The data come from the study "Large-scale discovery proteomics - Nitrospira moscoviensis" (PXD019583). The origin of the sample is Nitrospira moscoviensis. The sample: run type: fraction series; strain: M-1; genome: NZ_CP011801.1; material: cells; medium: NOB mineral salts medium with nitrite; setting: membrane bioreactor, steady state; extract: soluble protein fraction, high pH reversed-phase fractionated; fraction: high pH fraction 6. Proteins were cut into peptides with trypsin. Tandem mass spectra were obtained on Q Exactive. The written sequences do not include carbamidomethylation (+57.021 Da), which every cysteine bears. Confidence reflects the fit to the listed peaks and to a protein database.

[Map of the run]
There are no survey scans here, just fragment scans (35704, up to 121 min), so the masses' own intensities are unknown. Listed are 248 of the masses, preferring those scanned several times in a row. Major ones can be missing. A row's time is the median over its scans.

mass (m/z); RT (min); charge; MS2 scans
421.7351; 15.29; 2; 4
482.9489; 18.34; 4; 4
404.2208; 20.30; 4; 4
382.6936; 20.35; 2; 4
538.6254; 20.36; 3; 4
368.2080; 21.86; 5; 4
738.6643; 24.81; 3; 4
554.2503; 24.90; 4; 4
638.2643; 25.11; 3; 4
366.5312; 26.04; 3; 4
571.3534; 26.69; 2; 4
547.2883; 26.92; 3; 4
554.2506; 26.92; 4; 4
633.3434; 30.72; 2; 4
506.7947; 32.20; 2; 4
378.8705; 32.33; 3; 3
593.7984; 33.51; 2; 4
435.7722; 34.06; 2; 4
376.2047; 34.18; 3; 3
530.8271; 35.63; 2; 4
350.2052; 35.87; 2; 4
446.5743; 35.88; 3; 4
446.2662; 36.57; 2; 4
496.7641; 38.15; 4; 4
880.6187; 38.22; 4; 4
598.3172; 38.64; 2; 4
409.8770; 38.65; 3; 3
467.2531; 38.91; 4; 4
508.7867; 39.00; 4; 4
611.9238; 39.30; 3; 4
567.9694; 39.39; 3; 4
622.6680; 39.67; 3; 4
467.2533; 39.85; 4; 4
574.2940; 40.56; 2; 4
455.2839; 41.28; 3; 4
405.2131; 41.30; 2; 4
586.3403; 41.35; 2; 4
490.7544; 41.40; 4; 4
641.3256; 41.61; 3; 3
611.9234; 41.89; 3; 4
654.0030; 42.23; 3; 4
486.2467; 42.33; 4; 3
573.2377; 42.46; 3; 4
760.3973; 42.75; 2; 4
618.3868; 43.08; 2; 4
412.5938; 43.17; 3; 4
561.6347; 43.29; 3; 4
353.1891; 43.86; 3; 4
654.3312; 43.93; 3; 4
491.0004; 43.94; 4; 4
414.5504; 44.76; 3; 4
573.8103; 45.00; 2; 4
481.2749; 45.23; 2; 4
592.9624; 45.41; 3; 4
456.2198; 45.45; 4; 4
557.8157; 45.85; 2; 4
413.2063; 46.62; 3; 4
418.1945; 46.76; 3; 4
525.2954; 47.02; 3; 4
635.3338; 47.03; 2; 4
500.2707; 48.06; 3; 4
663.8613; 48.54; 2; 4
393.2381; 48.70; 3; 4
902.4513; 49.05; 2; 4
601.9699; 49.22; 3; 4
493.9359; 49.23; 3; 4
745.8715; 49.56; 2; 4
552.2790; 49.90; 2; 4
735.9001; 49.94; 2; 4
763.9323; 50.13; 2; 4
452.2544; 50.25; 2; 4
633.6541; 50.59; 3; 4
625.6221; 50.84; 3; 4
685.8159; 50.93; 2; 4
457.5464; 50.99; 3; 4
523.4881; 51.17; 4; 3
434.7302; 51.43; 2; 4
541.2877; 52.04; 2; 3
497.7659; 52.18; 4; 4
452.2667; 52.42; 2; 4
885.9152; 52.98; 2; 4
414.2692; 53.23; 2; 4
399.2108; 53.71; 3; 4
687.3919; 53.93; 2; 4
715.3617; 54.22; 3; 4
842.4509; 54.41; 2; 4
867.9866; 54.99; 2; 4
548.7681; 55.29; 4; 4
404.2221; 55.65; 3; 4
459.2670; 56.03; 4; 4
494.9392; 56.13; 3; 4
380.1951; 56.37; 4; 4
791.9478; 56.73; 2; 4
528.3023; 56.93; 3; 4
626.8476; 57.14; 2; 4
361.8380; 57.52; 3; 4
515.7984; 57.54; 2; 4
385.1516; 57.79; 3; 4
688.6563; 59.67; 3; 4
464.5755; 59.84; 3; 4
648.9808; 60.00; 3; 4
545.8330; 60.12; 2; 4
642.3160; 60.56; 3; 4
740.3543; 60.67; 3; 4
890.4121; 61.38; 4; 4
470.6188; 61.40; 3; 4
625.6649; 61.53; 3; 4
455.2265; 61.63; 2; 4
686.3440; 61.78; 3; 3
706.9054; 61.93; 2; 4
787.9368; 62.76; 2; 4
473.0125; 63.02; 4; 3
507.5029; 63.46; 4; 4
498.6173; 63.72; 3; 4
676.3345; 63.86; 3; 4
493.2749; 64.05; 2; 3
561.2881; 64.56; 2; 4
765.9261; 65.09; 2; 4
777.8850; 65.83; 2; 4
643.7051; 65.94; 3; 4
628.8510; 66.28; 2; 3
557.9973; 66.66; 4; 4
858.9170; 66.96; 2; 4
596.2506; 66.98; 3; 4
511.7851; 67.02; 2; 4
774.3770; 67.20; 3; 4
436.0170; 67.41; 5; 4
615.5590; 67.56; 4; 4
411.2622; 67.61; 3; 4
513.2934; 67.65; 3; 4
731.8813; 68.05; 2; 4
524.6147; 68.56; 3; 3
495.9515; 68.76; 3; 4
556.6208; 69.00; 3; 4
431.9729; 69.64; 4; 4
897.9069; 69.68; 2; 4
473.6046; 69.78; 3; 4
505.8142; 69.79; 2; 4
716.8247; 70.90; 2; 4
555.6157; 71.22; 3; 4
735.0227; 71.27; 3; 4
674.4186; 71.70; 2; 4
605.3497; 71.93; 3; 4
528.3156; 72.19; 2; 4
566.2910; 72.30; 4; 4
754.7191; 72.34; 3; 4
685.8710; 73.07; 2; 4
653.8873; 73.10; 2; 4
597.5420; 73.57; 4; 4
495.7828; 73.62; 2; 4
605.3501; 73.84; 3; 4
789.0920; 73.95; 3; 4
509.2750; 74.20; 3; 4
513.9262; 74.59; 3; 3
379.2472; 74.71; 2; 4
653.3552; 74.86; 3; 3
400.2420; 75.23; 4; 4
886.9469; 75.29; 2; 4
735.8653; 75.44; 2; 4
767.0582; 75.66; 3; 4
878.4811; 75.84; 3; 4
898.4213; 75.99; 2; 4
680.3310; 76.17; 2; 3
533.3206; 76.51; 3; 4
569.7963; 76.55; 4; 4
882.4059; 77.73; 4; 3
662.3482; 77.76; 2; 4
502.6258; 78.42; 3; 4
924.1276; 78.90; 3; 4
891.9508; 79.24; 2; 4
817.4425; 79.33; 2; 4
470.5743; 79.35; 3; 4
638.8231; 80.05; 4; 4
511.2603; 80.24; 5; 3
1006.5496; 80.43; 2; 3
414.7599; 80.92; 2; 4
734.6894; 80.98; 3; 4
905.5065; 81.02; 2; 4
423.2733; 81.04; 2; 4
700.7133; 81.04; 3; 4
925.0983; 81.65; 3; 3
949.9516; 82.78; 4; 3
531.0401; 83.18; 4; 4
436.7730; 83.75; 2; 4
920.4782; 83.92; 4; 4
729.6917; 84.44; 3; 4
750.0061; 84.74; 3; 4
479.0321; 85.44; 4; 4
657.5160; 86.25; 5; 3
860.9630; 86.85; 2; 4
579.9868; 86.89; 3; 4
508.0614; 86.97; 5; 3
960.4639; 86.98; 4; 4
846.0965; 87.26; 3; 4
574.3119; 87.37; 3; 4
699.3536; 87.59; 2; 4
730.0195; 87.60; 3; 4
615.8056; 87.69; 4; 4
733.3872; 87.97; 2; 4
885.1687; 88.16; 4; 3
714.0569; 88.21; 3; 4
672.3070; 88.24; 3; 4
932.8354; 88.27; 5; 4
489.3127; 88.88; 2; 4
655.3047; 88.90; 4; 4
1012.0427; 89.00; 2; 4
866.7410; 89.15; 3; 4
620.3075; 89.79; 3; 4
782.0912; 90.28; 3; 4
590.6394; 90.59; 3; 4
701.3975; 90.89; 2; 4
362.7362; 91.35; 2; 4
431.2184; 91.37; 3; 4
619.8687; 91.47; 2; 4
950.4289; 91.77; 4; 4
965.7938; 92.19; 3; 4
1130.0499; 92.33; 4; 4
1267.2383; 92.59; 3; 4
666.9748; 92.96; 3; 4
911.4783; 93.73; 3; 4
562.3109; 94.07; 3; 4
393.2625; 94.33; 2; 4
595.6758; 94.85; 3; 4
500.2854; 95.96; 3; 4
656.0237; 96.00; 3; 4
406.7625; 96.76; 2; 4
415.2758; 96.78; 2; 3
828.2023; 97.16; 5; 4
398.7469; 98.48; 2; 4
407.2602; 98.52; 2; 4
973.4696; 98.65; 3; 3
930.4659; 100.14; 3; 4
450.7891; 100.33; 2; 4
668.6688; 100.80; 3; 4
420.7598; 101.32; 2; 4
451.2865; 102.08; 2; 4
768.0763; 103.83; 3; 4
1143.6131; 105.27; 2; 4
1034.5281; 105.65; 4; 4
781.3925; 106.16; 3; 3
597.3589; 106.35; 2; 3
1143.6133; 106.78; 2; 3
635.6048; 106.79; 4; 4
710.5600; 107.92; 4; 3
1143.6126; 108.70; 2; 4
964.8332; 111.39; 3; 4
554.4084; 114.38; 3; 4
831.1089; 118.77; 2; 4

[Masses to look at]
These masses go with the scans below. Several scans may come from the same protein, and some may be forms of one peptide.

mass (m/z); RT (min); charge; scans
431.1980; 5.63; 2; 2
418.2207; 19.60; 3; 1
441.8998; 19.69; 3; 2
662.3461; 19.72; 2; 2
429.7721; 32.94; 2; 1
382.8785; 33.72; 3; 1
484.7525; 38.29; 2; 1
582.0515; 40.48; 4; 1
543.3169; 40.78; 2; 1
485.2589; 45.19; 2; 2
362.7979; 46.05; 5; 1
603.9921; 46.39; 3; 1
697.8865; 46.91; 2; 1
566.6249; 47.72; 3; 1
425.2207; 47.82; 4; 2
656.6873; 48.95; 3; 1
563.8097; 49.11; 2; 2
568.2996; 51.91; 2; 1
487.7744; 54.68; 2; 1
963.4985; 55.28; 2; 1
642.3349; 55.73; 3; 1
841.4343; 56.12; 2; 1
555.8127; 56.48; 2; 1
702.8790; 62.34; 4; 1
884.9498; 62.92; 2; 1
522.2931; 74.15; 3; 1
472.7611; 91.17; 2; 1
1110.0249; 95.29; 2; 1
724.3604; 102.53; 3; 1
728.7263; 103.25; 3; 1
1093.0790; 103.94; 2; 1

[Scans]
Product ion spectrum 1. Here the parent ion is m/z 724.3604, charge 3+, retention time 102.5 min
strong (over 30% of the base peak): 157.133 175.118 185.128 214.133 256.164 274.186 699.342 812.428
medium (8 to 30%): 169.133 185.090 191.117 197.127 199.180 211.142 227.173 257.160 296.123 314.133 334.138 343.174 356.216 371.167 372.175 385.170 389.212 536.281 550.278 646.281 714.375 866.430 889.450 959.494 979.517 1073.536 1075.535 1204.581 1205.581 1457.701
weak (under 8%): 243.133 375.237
Identified fragments: y1 = 175.12; y2 = 274.19; y3 = 389.21; y4 = 536.28; y5 = 699.34; y6 = 812.43; y7 = 959.49; y8 = 1073.54; y12 = 1457.70; b2 = 185.13; b3 = 256.16; b7 = 714.38; y2-NH3 = 257.16; a2 = 157.13; internal PV-CO = 169.13; internal PS = 185.09; internal PV = 197.13; internal PSE-H2O = 296.12; internal PSE = 314.13; internal AFD = 334.14; internal PSEA = 385.17; internal PSEANF = 646.28
Best candidate: ALAFDPVPSEANFLYFDVR
How sure: confident, 99%

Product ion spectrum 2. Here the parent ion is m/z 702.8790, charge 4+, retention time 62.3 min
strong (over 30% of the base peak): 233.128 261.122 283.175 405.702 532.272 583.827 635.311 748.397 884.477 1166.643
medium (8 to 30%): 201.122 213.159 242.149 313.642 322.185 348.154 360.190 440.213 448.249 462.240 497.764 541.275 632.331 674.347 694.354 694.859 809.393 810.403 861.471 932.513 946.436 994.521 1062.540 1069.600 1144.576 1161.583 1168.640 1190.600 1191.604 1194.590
Identified fragments: y5 = 674.35; y7 = 884.48; y9 = 1069.60; y10 = 1166.64; y10^2+ = 583.83; b3 = 322.19; b7 = 810.40; b7^2+ = 405.70; b8^2+ = 462.24; b9 = 994.52; b9^2+ = 497.76; b10^2+ = 541.28; b10-H2O^2+ = 532.27; b12-H2O^2+ = 632.33; internal SL = 201.12; internal PY-CO = 233.13; internal LQ = 242.15; internal PY = 261.12; internal PGK = 283.18; internal SPY = 348.15; internal PYV = 360.19
Best candidate: ALHVHHDIASLSPYVPGKPIEELQR selected as M+2
How sure: probable, 90%

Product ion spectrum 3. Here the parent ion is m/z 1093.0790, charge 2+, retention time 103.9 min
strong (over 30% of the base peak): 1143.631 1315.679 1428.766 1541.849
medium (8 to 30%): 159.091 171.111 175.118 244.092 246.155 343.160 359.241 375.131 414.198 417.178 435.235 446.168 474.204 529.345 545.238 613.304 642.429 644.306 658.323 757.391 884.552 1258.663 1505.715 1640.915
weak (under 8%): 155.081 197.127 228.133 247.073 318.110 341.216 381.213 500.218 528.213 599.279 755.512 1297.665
Identified fragments: y1 = 175.12; y2 = 246.16; y3 = 359.24; y5 = 529.35; y6 = 642.43; y7 = 755.51; y8 = 884.55; y11 = 1143.63; y12 = 1258.66; y13 = 1315.68; y14 = 1428.77; y15 = 1541.85; y16 = 1640.92; b2 = 171.11; b4 = 417.18; b5 = 545.24; b6 = 644.31; b7 = 757.39; y13-H2O = 1297.67; b5-NH3 = 528.21; internal QV = 228.13; internal DQ = 244.09; internal MD = 247.07; internal AMD = 318.11; internal QVI = 341.22; internal DQV = 343.16; internal MDQ = 375.13; internal AMDQ = 446.17; internal MDQV = 474.20
Best candidate: VAMDQVILGN[Deamidated]GSDEILGLLAR
How sure: confident, 99%

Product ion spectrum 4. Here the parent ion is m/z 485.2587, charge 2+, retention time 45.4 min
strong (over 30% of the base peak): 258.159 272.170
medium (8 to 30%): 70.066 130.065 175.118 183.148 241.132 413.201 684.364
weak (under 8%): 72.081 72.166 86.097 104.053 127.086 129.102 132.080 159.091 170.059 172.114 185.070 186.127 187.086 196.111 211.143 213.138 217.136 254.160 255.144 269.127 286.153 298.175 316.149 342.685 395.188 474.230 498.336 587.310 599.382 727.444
Identified fragments: y1 = 175.12; y2 = 272.17; y4 = 474.23; y5 = 587.31; y6 = 684.36; y6^2+ = 342.69; b2 = 286.15; y2-H2O = 254.16; y2-NH3 = 255.14; a2 = 258.16; internal PL-CO = 183.15; internal PL = 211.14; internal PLS = 298.18; internal LSD = 316.15; internal PLSD = 413.20; immonium P = 70.07; immonium V = 72.08; immonium L/I = 86.10; immonium W = 159.09
Best candidate: WVPLSDPR
How sure: confident, 99%

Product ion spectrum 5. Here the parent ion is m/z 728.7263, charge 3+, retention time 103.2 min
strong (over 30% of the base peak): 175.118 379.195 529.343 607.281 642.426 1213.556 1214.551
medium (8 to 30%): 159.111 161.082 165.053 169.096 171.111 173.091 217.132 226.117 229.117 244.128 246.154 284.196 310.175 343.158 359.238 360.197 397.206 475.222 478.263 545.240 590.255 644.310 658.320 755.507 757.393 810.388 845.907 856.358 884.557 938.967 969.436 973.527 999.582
Compared with scan 3, this peptide measures about 0.99 Da lighter. The peaks in common include scan 3's b7, y1, y2, y3, y5, y6, y7 and y8.
Identified fragments: y1 = 175.12; y2 = 246.15; y3 = 359.24; y5 = 529.34; y6 = 642.43; y7 = 755.51; y8 = 884.56; y9 = 999.58; b2 = 171.11; b5 = 545.24; b6 = 644.31; b7 = 757.39; internal ILG = 284.20; internal DQV = 343.16
Best candidate: VAMDQVILGNGSDEILGLLAR
How sure: confident, 99%

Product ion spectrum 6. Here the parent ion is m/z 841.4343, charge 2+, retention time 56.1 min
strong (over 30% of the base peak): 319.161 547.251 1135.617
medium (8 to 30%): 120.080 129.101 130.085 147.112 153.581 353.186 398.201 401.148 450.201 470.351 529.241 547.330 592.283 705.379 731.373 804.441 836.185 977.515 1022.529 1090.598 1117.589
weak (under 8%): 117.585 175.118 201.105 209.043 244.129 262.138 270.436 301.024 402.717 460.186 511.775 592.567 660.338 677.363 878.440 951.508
Identified fragments: y1 = 147.11; y2 = 262.14; y3 = 319.16; y4 = 450.20; y5 = 547.25; y6 = 660.34; y7 = 731.37; y8 = 878.44; y9 = 977.52; y10 = 1090.60; b4 = 398.20; b6 = 592.28; b7 = 705.38; b8 = 804.44; b8^2+ = 402.72; b9 = 951.51; b10 = 1022.53; b10^2+ = 511.78; b11 = 1135.62; y1-H2O = 129.10; y1-NH3 = 130.09; y2-H2O = 244.13; y5-H2O = 529.24; internal PMGD = 401.15; immonium F = 120.08
Best candidate: KGPDGHLVFALPMGDK
How sure: confident, 99%

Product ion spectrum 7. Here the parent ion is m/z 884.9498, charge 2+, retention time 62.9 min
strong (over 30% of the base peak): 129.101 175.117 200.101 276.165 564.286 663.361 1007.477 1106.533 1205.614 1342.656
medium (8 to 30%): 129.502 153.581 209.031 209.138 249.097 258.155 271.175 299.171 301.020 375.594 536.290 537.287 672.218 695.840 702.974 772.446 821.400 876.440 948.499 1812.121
Identified fragments: y1 = 175.12; y2 = 276.17; y7 = 821.40; y8 = 1007.48; y9 = 1106.53; y10 = 1205.61; y11 = 1342.66; b3 = 200.10; b4 = 299.17; b6 = 564.29; b7 = 663.36; b9 = 948.50; y2-H2O = 258.16; a4 = 271.18; a6 = 536.29; parent-NH3^2+ = 876.44
Best candidate: AAGVQHVVWSTLEDTR
How sure: confident, 99%

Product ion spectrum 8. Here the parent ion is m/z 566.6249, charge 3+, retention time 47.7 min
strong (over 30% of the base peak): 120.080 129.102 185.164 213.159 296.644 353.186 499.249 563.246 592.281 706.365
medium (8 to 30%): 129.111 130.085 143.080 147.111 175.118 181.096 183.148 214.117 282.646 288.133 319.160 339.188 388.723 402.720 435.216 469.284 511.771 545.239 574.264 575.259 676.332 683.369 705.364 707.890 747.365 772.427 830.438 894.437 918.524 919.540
Compared with scan 6, this peptide measures about 16.00 Da heavier. Shared peaks include scan 6's b6, b7, b8^2+, b10^2+, y1 and y3. Moved by the same mass: scan 6's y5 to 563.25, y6 to 676.33, y7 to 747.37, y8 to 894.44.
Identified fragments: y1 = 147.11; y3 = 319.16; y5 = 563.25; y6 = 676.33; y7 = 747.37; y8 = 894.44; b6 = 592.28; b6^2+ = 296.64; b7 = 705.36; b7^2+ = 353.19; b8^2+ = 402.72; b10^2+ = 511.77; y1-H2O = 129.10; y1-NH3 = 130.09; y5-CH4SO = 499.25; y5-H2O = 545.24; y7-CH4SO = 683.37; y8-CH4SO = 830.44; b6-NH3 = 575.26; b6-NH3^2+ = 288.13; internal LV-CO = 185.16; internal LV = 213.16; immonium F = 120.08
Best candidate: KGPDGHLVFALPM[Oxidation]GDK
How sure: confident, 99%

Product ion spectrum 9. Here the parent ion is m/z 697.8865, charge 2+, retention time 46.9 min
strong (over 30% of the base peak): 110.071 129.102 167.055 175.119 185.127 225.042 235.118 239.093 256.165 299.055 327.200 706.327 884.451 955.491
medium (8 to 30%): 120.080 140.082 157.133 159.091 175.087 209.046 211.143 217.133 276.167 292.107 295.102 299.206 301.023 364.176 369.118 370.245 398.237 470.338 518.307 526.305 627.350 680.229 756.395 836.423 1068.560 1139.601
Identified fragments: y1 = 175.12; y4 = 526.31; y5 = 627.35; y6 = 756.40; y8 = 884.45; y9 = 955.49; y10 = 1068.56; y11 = 1139.60; b2 = 185.13; b3 = 256.17; b4 = 327.20; a2 = 157.13; a4 = 299.21; immonium H = 110.07
Best candidate: ALAALAGAETTLHR
How sure: confident, 99%

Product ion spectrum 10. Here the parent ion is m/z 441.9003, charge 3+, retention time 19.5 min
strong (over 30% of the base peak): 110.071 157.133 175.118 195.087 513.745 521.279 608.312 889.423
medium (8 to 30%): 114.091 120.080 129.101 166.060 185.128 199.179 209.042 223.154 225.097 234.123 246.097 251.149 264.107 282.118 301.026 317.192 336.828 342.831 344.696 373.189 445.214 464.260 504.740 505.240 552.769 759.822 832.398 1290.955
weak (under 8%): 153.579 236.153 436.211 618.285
Identified fragments: y1 = 175.12; y3 = 317.19; y4 = 464.26; y5 = 521.28; y6 = 608.31; y7^2+ = 373.19; y8 = 832.40; y9 = 889.42; y9^2+ = 445.21; y10^2+ = 513.75; y10^3+ = 342.83; b2 = 185.13; y9-H2O^2+ = 436.21; y10-H2O^2+ = 504.74; a2 = 157.13; internal HG = 195.09; internal IH-CO = 223.15; internal SH = 225.10; internal IH = 251.15; internal HGS-H2O = 264.11; internal HGS = 282.12; immonium H = 110.07; immonium F = 120.08; y10-H2O^2+ 13C = 505.24
Best candidate: ALIHGSHSGFAAR
How sure: confident, 99%

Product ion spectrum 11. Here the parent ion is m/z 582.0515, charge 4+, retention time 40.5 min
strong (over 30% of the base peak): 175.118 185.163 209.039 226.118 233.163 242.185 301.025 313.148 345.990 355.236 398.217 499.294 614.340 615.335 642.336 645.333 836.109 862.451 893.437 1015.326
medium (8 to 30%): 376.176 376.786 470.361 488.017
Identified fragments: y1 = 175.12; y5 = 499.29; y8 = 862.45; y13^2+ = 645.33; b4 = 398.22; b6 = 642.34; a6 = 614.34
Best candidate: RSPGPFPQPAPSATAPHEPGVAR selected as M+1
How sure: probable, 90%

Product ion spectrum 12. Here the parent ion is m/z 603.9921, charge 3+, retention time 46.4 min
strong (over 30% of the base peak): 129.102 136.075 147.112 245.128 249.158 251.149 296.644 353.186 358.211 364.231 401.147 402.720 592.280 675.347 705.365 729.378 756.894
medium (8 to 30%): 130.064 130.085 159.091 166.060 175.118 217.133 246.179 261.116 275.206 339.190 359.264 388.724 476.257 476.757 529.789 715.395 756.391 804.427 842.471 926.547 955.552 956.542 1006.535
Relative to scan 6, this peptide measures about 128.10 Da heavier. The peaks in common include that scan's b6, b7, b8, b8^2+ and y1. Shifted by that mass: that scan's y5 to 675.35 (y6 here), y8 to 1006.54 (y9 here).
Identified fragments: y1 = 147.11; y2 = 275.21; y6 = 675.35; y9 = 1006.54; b6 = 592.28; b6^2+ = 296.64; b7 = 705.37; b7^2+ = 353.19; b8 = 804.43; b8^2+ = 402.72; b9^2+ = 476.26; y1-H2O = 129.10; y1-NH3 = 130.09; internal PMGD = 401.15; b9^2+ 13C = 476.76
Best candidate: KGPDGHLVFALPMGDKK
How sure: probable, 90%

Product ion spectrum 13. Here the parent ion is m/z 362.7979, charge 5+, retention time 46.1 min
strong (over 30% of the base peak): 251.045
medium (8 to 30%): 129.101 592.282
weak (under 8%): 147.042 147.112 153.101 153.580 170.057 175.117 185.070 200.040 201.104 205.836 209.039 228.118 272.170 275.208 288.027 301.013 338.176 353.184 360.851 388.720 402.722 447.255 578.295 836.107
The same neutral mass as scan 12, at another charge and at about the same time. Recurring here: that scan's b6, b7^2+, b8^2+, y1 and y2.
Identified fragments: y1 = 147.11; y2 = 275.21; y4 = 447.26; y5 = 578.30; y6^2+ = 338.18; b5^2+ = 228.12; b6 = 592.28; b7^2+ = 353.18; b8^2+ = 402.72; y1-H2O = 129.10
Best candidate: KGPDGHLVFALPMGDKK
How sure: confident, 99%

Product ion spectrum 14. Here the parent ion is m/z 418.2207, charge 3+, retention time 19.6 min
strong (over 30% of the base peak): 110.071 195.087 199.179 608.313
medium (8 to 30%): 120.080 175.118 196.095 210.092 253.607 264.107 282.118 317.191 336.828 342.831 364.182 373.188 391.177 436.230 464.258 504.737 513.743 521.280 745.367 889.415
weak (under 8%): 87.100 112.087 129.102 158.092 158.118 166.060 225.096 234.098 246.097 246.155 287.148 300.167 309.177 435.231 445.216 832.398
Against scan 10, this peptide measures about 71.04 Da lighter. Recurring here: scan 10's y5, y6, y7^2+, y8, y9, y9^2+, y10^2+ and y10^3+.
Identified fragments: y1 = 175.12; y2 = 246.16; y3 = 317.19; y4 = 464.26; y5 = 521.28; y6 = 608.31; y7 = 745.37; y7^2+ = 373.19; y8 = 832.40; y9 = 889.42; y9^2+ = 445.22; y10^2+ = 513.74; y10^3+ = 342.83; y1-NH3 = 158.09; y3-NH3 = 300.17; y7-H2O^2+ = 364.18; y10-H2O^2+ = 504.74; a2 = 199.18; internal HG = 195.09; internal SH = 225.10; internal HGS-H2O = 264.11; internal HGS = 282.12; immonium H = 110.07; immonium R-NH3 = 112.09; immonium F = 120.08
Best candidate: LIHGSHSGFAAR
How sure: confident, 99%

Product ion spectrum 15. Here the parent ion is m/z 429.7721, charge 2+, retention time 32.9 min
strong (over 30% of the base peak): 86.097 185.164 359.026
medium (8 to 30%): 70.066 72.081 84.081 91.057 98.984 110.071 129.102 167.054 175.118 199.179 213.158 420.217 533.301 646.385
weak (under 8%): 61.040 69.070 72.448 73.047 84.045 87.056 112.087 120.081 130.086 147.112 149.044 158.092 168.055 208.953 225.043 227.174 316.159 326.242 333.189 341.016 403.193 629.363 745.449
Identified fragments: y1 = 175.12; y3 = 333.19; y4 = 420.22; y5 = 533.30; y6 = 646.39; y7 = 745.45; b2 = 213.16; b3 = 326.24; y1-NH3 = 158.09; y3-NH3 = 316.16; y4-NH3 = 403.19; y6-NH3 = 629.36; a2 = 185.16; internal IL-CO = 199.18; internal IL = 227.17; immonium V = 72.08; immonium L/I = 86.10; immonium R-NH3 = 112.09
Best candidate: IVILSGTR
How sure: confident, 99%

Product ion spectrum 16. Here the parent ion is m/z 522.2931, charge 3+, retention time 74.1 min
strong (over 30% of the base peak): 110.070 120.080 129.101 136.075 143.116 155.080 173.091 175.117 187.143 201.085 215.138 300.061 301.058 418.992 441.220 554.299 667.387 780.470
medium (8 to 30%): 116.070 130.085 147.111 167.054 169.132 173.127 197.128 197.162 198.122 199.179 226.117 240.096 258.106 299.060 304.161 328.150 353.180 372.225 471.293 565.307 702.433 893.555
Identified fragments: y1 = 175.12; y2 = 304.16; y3 = 441.22; y4 = 554.30; y5 = 667.39; y6 = 780.47; y7 = 893.56; b2 = 201.09; a2 = 173.09; immonium H = 110.07
Best candidate: AETLEQLLLLHER
How sure: confident, 99%

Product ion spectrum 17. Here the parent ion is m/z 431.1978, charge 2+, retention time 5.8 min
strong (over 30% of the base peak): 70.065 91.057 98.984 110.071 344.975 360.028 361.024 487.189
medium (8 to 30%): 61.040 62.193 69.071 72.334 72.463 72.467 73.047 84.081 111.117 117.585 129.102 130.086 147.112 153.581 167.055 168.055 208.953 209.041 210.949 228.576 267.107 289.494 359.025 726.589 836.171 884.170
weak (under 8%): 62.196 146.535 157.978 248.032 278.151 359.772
Identified fragments: y1 = 147.11; y2 = 278.15; b2 = 267.11; b4 = 487.19; y1-H2O = 129.10; y1-NH3 = 130.09; immonium P = 70.07; immonium K-NH3 = 84.08; immonium H = 110.07
Best candidate: HEGYPMK
How sure: confident, 98%

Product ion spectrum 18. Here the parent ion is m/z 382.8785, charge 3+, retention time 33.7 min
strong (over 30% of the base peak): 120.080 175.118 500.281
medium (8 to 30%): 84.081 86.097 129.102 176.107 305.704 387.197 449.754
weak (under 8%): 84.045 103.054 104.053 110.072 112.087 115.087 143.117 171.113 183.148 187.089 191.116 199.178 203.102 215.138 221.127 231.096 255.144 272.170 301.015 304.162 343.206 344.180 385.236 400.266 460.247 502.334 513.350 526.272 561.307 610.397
Identified fragments: y1 = 175.12; y3 = 387.20; y6^2+ = 385.24; y7^2+ = 449.75; y8^2+ = 500.28; y4-NH3 = 526.27; a2 = 221.13; internal TE-CO = 203.10; internal TE = 231.10; internal TEL = 344.18; immonium E-H2O = 84.05; immonium L/I = 86.10; immonium R-NH3 = 112.09; immonium F = 120.08
Best candidate: FTELIRPDR
How sure: confident, 99%

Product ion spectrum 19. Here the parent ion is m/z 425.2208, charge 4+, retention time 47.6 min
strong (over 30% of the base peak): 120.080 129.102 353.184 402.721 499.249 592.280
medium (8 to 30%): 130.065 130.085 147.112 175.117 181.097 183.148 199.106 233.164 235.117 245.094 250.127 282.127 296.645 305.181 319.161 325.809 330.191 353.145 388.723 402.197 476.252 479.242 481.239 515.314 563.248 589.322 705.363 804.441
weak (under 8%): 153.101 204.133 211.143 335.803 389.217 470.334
The same neutral mass as scan 8, in a different charge state and at about the same time. Shared peaks include that scan's b6, b6^2+, b7, b7^2+, b8^2+, y1, y3 and y5.
Identified fragments: y1 = 147.11; y3 = 319.16; y5 = 563.25; y5^2+ = 282.13; b6 = 592.28; b6^2+ = 296.65; b7 = 705.36; b7^2+ = 353.18; b8 = 804.44; b8^2+ = 402.72; b9^2+ = 476.25; y1-H2O = 129.10; y1-NH3 = 130.09; y4-CH4SO = 402.20; y5-CH4SO = 499.25; y5-CH4SO^2+ = 250.13; internal LP-CO = 183.15; internal LP = 211.14; internal PM[Oxidation] = 245.09; immonium F = 120.08
Best candidate: KGPDGHLVFALPM[Oxidation]GDK
How sure: probable, 90%

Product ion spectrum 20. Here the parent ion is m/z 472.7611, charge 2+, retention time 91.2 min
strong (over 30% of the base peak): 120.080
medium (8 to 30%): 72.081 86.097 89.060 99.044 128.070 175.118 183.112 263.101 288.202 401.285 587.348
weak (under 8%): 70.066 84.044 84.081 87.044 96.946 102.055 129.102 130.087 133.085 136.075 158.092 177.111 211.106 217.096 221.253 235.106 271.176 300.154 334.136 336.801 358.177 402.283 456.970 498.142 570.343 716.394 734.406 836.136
Identified fragments: y1 = 175.12; y2 = 288.20; y3 = 401.29; y5 = 587.35; b2 = 211.11; b3 = 358.18; y1-NH3 = 158.09; y2-NH3 = 271.18; a1 = 84.04; a2 = 183.11; internal FD-CO = 235.11; internal FD = 263.10; internal DAL = 300.15; internal FDA = 334.14; immonium V = 72.08; immonium L/I = 86.10; immonium F = 120.08
Best candidate: [Gln->pyro-Glu]-QVFDALLR
How sure: confident, 99%

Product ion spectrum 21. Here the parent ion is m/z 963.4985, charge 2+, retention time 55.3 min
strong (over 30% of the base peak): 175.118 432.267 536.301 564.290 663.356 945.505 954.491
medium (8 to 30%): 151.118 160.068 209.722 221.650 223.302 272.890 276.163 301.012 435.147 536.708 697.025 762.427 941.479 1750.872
Identified fragments: y1 = 175.12; y3 = 432.27; b6 = 564.29; b7 = 663.36; b8 = 762.43; b16 = 1750.87; parent-NH3^2+ = 954.49
Best candidate: AAGVQHVVWSTLEDTRR selected as M+1
How sure: probable, 90%

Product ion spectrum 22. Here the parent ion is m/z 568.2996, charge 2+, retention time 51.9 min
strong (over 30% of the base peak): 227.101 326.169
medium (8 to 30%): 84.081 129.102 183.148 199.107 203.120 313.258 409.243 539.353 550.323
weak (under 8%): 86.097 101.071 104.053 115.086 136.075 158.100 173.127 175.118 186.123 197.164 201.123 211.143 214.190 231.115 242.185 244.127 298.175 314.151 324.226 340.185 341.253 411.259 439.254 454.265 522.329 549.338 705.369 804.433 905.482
Identified fragments: y1 = 175.12; y6 = 705.37; y7 = 804.43; y8 = 905.48; b2 = 231.12; b3-H2O = 314.15; a2 = 203.12; immonium L/I = 86.10; immonium Q = 101.07; immonium M = 104.05
Best candidate: MVTVGQIMTR
How sure: probable, 90%

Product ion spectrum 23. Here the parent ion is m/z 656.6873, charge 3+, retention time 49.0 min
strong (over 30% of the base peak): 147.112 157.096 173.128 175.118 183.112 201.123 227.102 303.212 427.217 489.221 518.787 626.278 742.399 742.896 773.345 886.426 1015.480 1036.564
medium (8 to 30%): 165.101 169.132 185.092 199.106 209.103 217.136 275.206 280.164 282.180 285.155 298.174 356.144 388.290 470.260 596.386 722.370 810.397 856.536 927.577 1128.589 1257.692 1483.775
Identified fragments: y1 = 147.11; y2 = 275.21; y3 = 388.29; y5 = 596.39; y7 = 856.54; y8 = 927.58; y11 = 1257.69; y13 = 1483.78; y13^2+ = 742.40; b2 = 201.12; b2-H2O = 183.11; b3-H2O = 282.18; a2 = 173.13; internal VGQ = 285.16; internal PEE = 356.14; y13^2+ 13C = 742.90
Best candidate: VTVGQPEENSAFLHALKK
How sure: confident, 99%
Probable second peptide in the scan: SPLELFHPGCR, 2+, precursor 656.82. Ions: y1 = 175.12; b2 = 185.09; b3 = 298.17; b4 = 427.22; y4 = 489.22; y5 = 626.28; y6 = 773.35; y7 = 886.43; y8 = 1015.48

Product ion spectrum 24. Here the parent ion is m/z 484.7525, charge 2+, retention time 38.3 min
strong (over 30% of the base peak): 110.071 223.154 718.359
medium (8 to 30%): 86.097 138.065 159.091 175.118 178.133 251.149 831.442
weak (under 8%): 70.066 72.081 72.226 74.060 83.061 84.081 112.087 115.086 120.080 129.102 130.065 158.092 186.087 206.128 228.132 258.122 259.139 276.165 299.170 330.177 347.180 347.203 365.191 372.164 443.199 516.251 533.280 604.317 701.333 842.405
Identified fragments: y1 = 175.12; y6 = 718.36; y7 = 831.44; b2 = 251.15; y1-NH3 = 158.09; y6-NH3 = 701.33; b5-H2O = 516.25; a2 = 223.15; immonium P = 70.07; immonium L/I = 86.10; immonium H = 110.07; immonium R-NH3 = 112.09
Best candidate: HIEGPM[Oxidation]LR
How sure: probable, 85%

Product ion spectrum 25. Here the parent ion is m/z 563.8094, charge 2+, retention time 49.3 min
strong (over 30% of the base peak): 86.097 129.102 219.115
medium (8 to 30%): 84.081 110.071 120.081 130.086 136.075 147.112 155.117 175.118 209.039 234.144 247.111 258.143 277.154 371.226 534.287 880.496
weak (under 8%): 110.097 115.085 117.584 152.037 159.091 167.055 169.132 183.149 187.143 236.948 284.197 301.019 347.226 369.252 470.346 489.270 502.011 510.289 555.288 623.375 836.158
Identified fragments: y1 = 147.11; y2 = 234.14; y3 = 347.23; y4 = 510.29; y5 = 623.38; y8 = 880.50; b2 = 247.11; y1-H2O = 129.10; y1-NH3 = 130.09; a2 = 219.12; parent-NH3^2+ = 555.29; internal SGI = 258.14; internal LY = 277.15; internal GIL = 284.20; internal SGIL = 371.23; immonium K-NH3 = 84.08; immonium L/I = 86.10; immonium Y = 136.08
Best candidate: M[Oxidation]VSGILYISK
How sure: confident, 99%

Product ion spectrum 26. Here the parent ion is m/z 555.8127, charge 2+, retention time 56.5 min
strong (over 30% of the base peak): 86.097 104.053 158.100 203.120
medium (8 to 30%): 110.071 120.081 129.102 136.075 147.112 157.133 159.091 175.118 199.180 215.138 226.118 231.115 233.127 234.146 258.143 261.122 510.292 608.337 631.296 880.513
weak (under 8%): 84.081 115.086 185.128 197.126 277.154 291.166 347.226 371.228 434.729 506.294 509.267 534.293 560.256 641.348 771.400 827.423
Against scan 25, this peptide measures about 15.99 Da lighter. The peaks in common include that scan's y1, y2, y3, y4 and y8. Shifted by that mass: that scan's b2 to 231.12.
Identified fragments: y1 = 147.11; y2 = 234.15; y3 = 347.23; y4 = 510.29; y8 = 880.51; b2 = 231.12; y1-H2O = 129.10; a2 = 203.12; internal SGI = 258.14; internal LY = 277.15; internal SGIL = 371.23; immonium K-NH3 = 84.08; immonium L/I = 86.10; immonium M = 104.05; immonium Y = 136.08
Best candidate: MVSGILYISK
How sure: confident, 99%

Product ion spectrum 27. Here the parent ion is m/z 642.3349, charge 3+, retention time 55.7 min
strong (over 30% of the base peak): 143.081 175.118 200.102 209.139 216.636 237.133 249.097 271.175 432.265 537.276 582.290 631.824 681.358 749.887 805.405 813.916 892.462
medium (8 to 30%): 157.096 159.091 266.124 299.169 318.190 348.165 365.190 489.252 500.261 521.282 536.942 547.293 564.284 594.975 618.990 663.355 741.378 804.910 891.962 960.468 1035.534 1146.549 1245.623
Relative to scan 7, this peptide measures about 156.10 Da heavier. The peaks in common include that scan's b3, b4, b6, b7 and y1. Moved by the same mass: scan 7's y2 to 432.27 (y3 here).
Identified fragments: y1 = 175.12; y3 = 432.27; y3^2+ = 216.64; y4 = 547.29; y8^2+ = 489.25; y9^2+ = 582.29; y10^2+ = 631.82; y11^2+ = 681.36; y12^2+ = 749.89; y13^2+ = 813.92; y15^2+ = 891.96; y15^3+ = 594.98; b2 = 143.08; b3 = 200.10; b4 = 299.17; b6 = 564.28; b7 = 663.36; b10 = 1035.53; y8-NH3 = 960.47; y9-NH3 = 1146.55; y10-NH3 = 1245.62; y12-NH3^2+ = 741.38; y13-H2O^2+ = 804.91; y13-NH3^2+ = 805.41; a4 = 271.18; internal GV = 157.10; internal HV-CO = 209.14; internal HV = 237.13; internal QH = 266.12; internal VQH = 365.19; immonium W = 159.09; y15^2+ 13C = 892.46
Best candidate: AAGVQHVVWSTLEDTRR
How sure: confident, 99%

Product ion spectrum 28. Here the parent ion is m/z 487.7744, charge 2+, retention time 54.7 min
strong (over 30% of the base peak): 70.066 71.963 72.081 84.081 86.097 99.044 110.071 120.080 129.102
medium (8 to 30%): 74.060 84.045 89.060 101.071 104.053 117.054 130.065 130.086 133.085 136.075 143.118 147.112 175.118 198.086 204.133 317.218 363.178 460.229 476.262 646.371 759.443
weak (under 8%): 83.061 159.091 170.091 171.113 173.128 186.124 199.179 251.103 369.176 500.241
Identified fragments: y1 = 175.12; y3 = 363.18; y4 = 476.26; y6 = 646.37; y7 = 759.44; b2-H2O = 198.09; b4-NH3 = 369.18; a1 = 101.07; immonium Q-NH3 = 84.05; immonium L/I = 86.10; immonium M = 104.05
Best candidate: QSLGLLGMR
How sure: confident, 99%

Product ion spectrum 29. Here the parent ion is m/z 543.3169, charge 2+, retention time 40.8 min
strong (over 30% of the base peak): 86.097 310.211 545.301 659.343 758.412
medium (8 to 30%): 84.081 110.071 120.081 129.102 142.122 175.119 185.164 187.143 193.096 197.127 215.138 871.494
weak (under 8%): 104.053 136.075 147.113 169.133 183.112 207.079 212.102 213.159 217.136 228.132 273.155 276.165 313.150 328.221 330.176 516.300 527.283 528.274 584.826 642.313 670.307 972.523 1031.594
Identified fragments: y1 = 175.12; y2 = 276.17; y5 = 545.30; y5^2+ = 273.16; y6 = 659.34; y6^2+ = 330.18; y7 = 758.41; y8 = 871.49; b2 = 215.14; b3 = 328.22; y5-NH3 = 528.27; y6-NH3 = 642.31; b2-H2O = 197.13; b3-H2O = 310.21; a2 = 187.14; internal LV-CO = 185.16; internal NP = 212.10; internal LV = 213.16; internal NPT = 313.15; immonium L/I = 86.10
Best candidate: LTLVNPTATR
How sure: confident, 99%

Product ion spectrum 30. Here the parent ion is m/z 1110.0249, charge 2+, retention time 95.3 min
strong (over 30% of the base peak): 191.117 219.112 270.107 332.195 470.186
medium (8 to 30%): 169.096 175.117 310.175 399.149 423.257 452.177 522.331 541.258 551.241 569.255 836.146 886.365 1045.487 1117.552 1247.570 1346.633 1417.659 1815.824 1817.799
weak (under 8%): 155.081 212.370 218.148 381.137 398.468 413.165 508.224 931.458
Identified fragments: y2 = 310.18; y3 = 423.26; y4 = 522.33; y8 = 1045.49; y10 = 1247.57; y11 = 1346.63; y12 = 1417.66; y16 = 1815.82; b2 = 219.11; b3 = 332.20; a2 = 191.12; internal PG = 155.08; internal AP = 169.10; internal PGD = 270.11; internal PGDE = 399.15; internal PGDEA = 470.19; internal PGDEAV = 569.26
Best candidate: AFLAPGDEAVMADCTFVIYK selected as M+1
How sure: confident, 99%

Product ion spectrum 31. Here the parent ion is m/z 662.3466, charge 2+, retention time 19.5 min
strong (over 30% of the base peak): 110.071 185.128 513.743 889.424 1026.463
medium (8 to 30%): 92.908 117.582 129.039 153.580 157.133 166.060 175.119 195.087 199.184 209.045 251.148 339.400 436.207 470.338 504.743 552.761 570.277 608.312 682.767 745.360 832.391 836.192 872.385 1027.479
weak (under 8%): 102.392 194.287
The same neutral mass as scan 10, at another charge and at about the same time. Recurring here: scan 10's b2, y1, y6, y8, y9 and y10^2+.
Identified fragments: y1 = 175.12; y6 = 608.31; y7 = 745.36; y8 = 832.39; y9 = 889.42; y10^2+ = 513.74; y11^2+ = 570.28; b2 = 185.13; y9-NH3 = 872.39; y9-H2O^2+ = 436.21; y10-H2O^2+ = 504.74; a2 = 157.13; internal HG = 195.09; internal IH = 251.15; immonium H = 110.07
Best candidate: ALIHGSHSGFAAR
How sure: confident, 99%

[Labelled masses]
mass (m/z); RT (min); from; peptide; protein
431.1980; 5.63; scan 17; HEGYPMK; Uncharacterized protein (A0A0K2G824)
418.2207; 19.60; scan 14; LIHGSHSGFAAR; NMRAL
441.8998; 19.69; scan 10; ALIHGSHSGFAAR; NMRAL
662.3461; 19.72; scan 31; ALIHGSHSGFAAR; NMRAL
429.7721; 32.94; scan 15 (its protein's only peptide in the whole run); IVILSGTR; pykA (rests on one peptide)
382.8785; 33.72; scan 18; FTELIRPDR; Nitrogen regulation protein B (A0A0K2GHC1)
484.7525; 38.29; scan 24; HIEGPM[Oxidation]LR; hisC
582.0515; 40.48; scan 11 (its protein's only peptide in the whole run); RSPGPFPQPAPSATAPHEPGVAR selected as M+1; Putative Membrane-fusion protein of multidrug efflux transporter (A0A0K2GAD8) (rests on one peptide)
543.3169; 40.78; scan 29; LTLVNPTATR; Nitrogen regulation protein B (A0A0K2GHC1)
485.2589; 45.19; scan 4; WVPLSDPR; NMRAL
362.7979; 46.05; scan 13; KGPDGHLVFALPMGDKK; NMRAL
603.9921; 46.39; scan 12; KGPDGHLVFALPMGDKK; NMRAL
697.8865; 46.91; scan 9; ALAALAGAETTLHR; hisC
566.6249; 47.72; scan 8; KGPDGHLVFALPM[Oxidation]GDK; NMRAL
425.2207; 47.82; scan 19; KGPDGHLVFALPM[Oxidation]GDK; NMRAL
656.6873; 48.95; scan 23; VTVGQPEENSAFLHALKK; hisC
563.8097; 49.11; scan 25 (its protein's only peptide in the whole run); M[Oxidation]VSGILYISK; Cell division protein FtsX (A0A0K2GH69) (rests on one peptide)
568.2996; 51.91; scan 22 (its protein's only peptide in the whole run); MVTVGQIMTR; CBS domain-containing protein (A0A0K2GC63) (rests on one peptide)
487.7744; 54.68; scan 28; QSLGLLGMR; Nitrogen regulation protein B (A0A0K2GHC1)
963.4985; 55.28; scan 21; AAGVQHVVWSTLEDTRR selected as M+1; NMRAL
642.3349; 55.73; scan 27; AAGVQHVVWSTLEDTRR; NMRAL
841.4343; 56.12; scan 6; KGPDGHLVFALPMGDK; NMRAL
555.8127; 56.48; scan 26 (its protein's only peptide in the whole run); MVSGILYISK; Cell division protein FtsX (A0A0K2GH69) (rests on one peptide)
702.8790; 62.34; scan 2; ALHVHHDIASLSPYVPGKPIEELQR selected as M+2; hisC
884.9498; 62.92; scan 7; AAGVQHVVWSTLEDTR; NMRAL
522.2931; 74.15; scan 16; AETLEQLLLLHER; Nitrogen regulation protein B (A0A0K2GHC1)
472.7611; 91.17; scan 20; [Gln->pyro-Glu]-QVFDALLR; hisC
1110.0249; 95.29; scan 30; AFLAPGDEAVMADCTFVIYK selected as M+1; hisC
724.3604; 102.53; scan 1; ALAFDPVPSEANFLYFDVR; hisC
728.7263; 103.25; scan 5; VAMDQVILGNGSDEILGLLAR; hisC
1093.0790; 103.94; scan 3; VAMDQVILGN[Deamidated]GSDEILGLLAR; hisC

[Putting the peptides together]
- Scans 1, 2, 3, 5, 9, 20, 23, 24 and 30: 8 peptides of Histidinol-phosphate aminotransferase (hisC, A0A0K2G736). These scans cover residues 2-26, 49-62, 81-121, 293-311, 316-323 and 330-355 of its 358 residues.
- Scans 4, 6, 7, 8, 10, 12, 13, 14, 19, 21, 27 and 31: 7 peptides of NmrA-like family domain-containing protein 1 (NMRAL, A0A0K2GHQ7). These scans cover residues 23-35, 105-129 and 180-196 of its 316 residues.
- Scans 16, 18, 28 and 29: 4 peptides of Nitrogen regulation protein B (NITMOv2_3971, A0A0K2GHC1). These scans cover residues 258-270, 313-322, 336-344 and 606-614 of its 652 residues.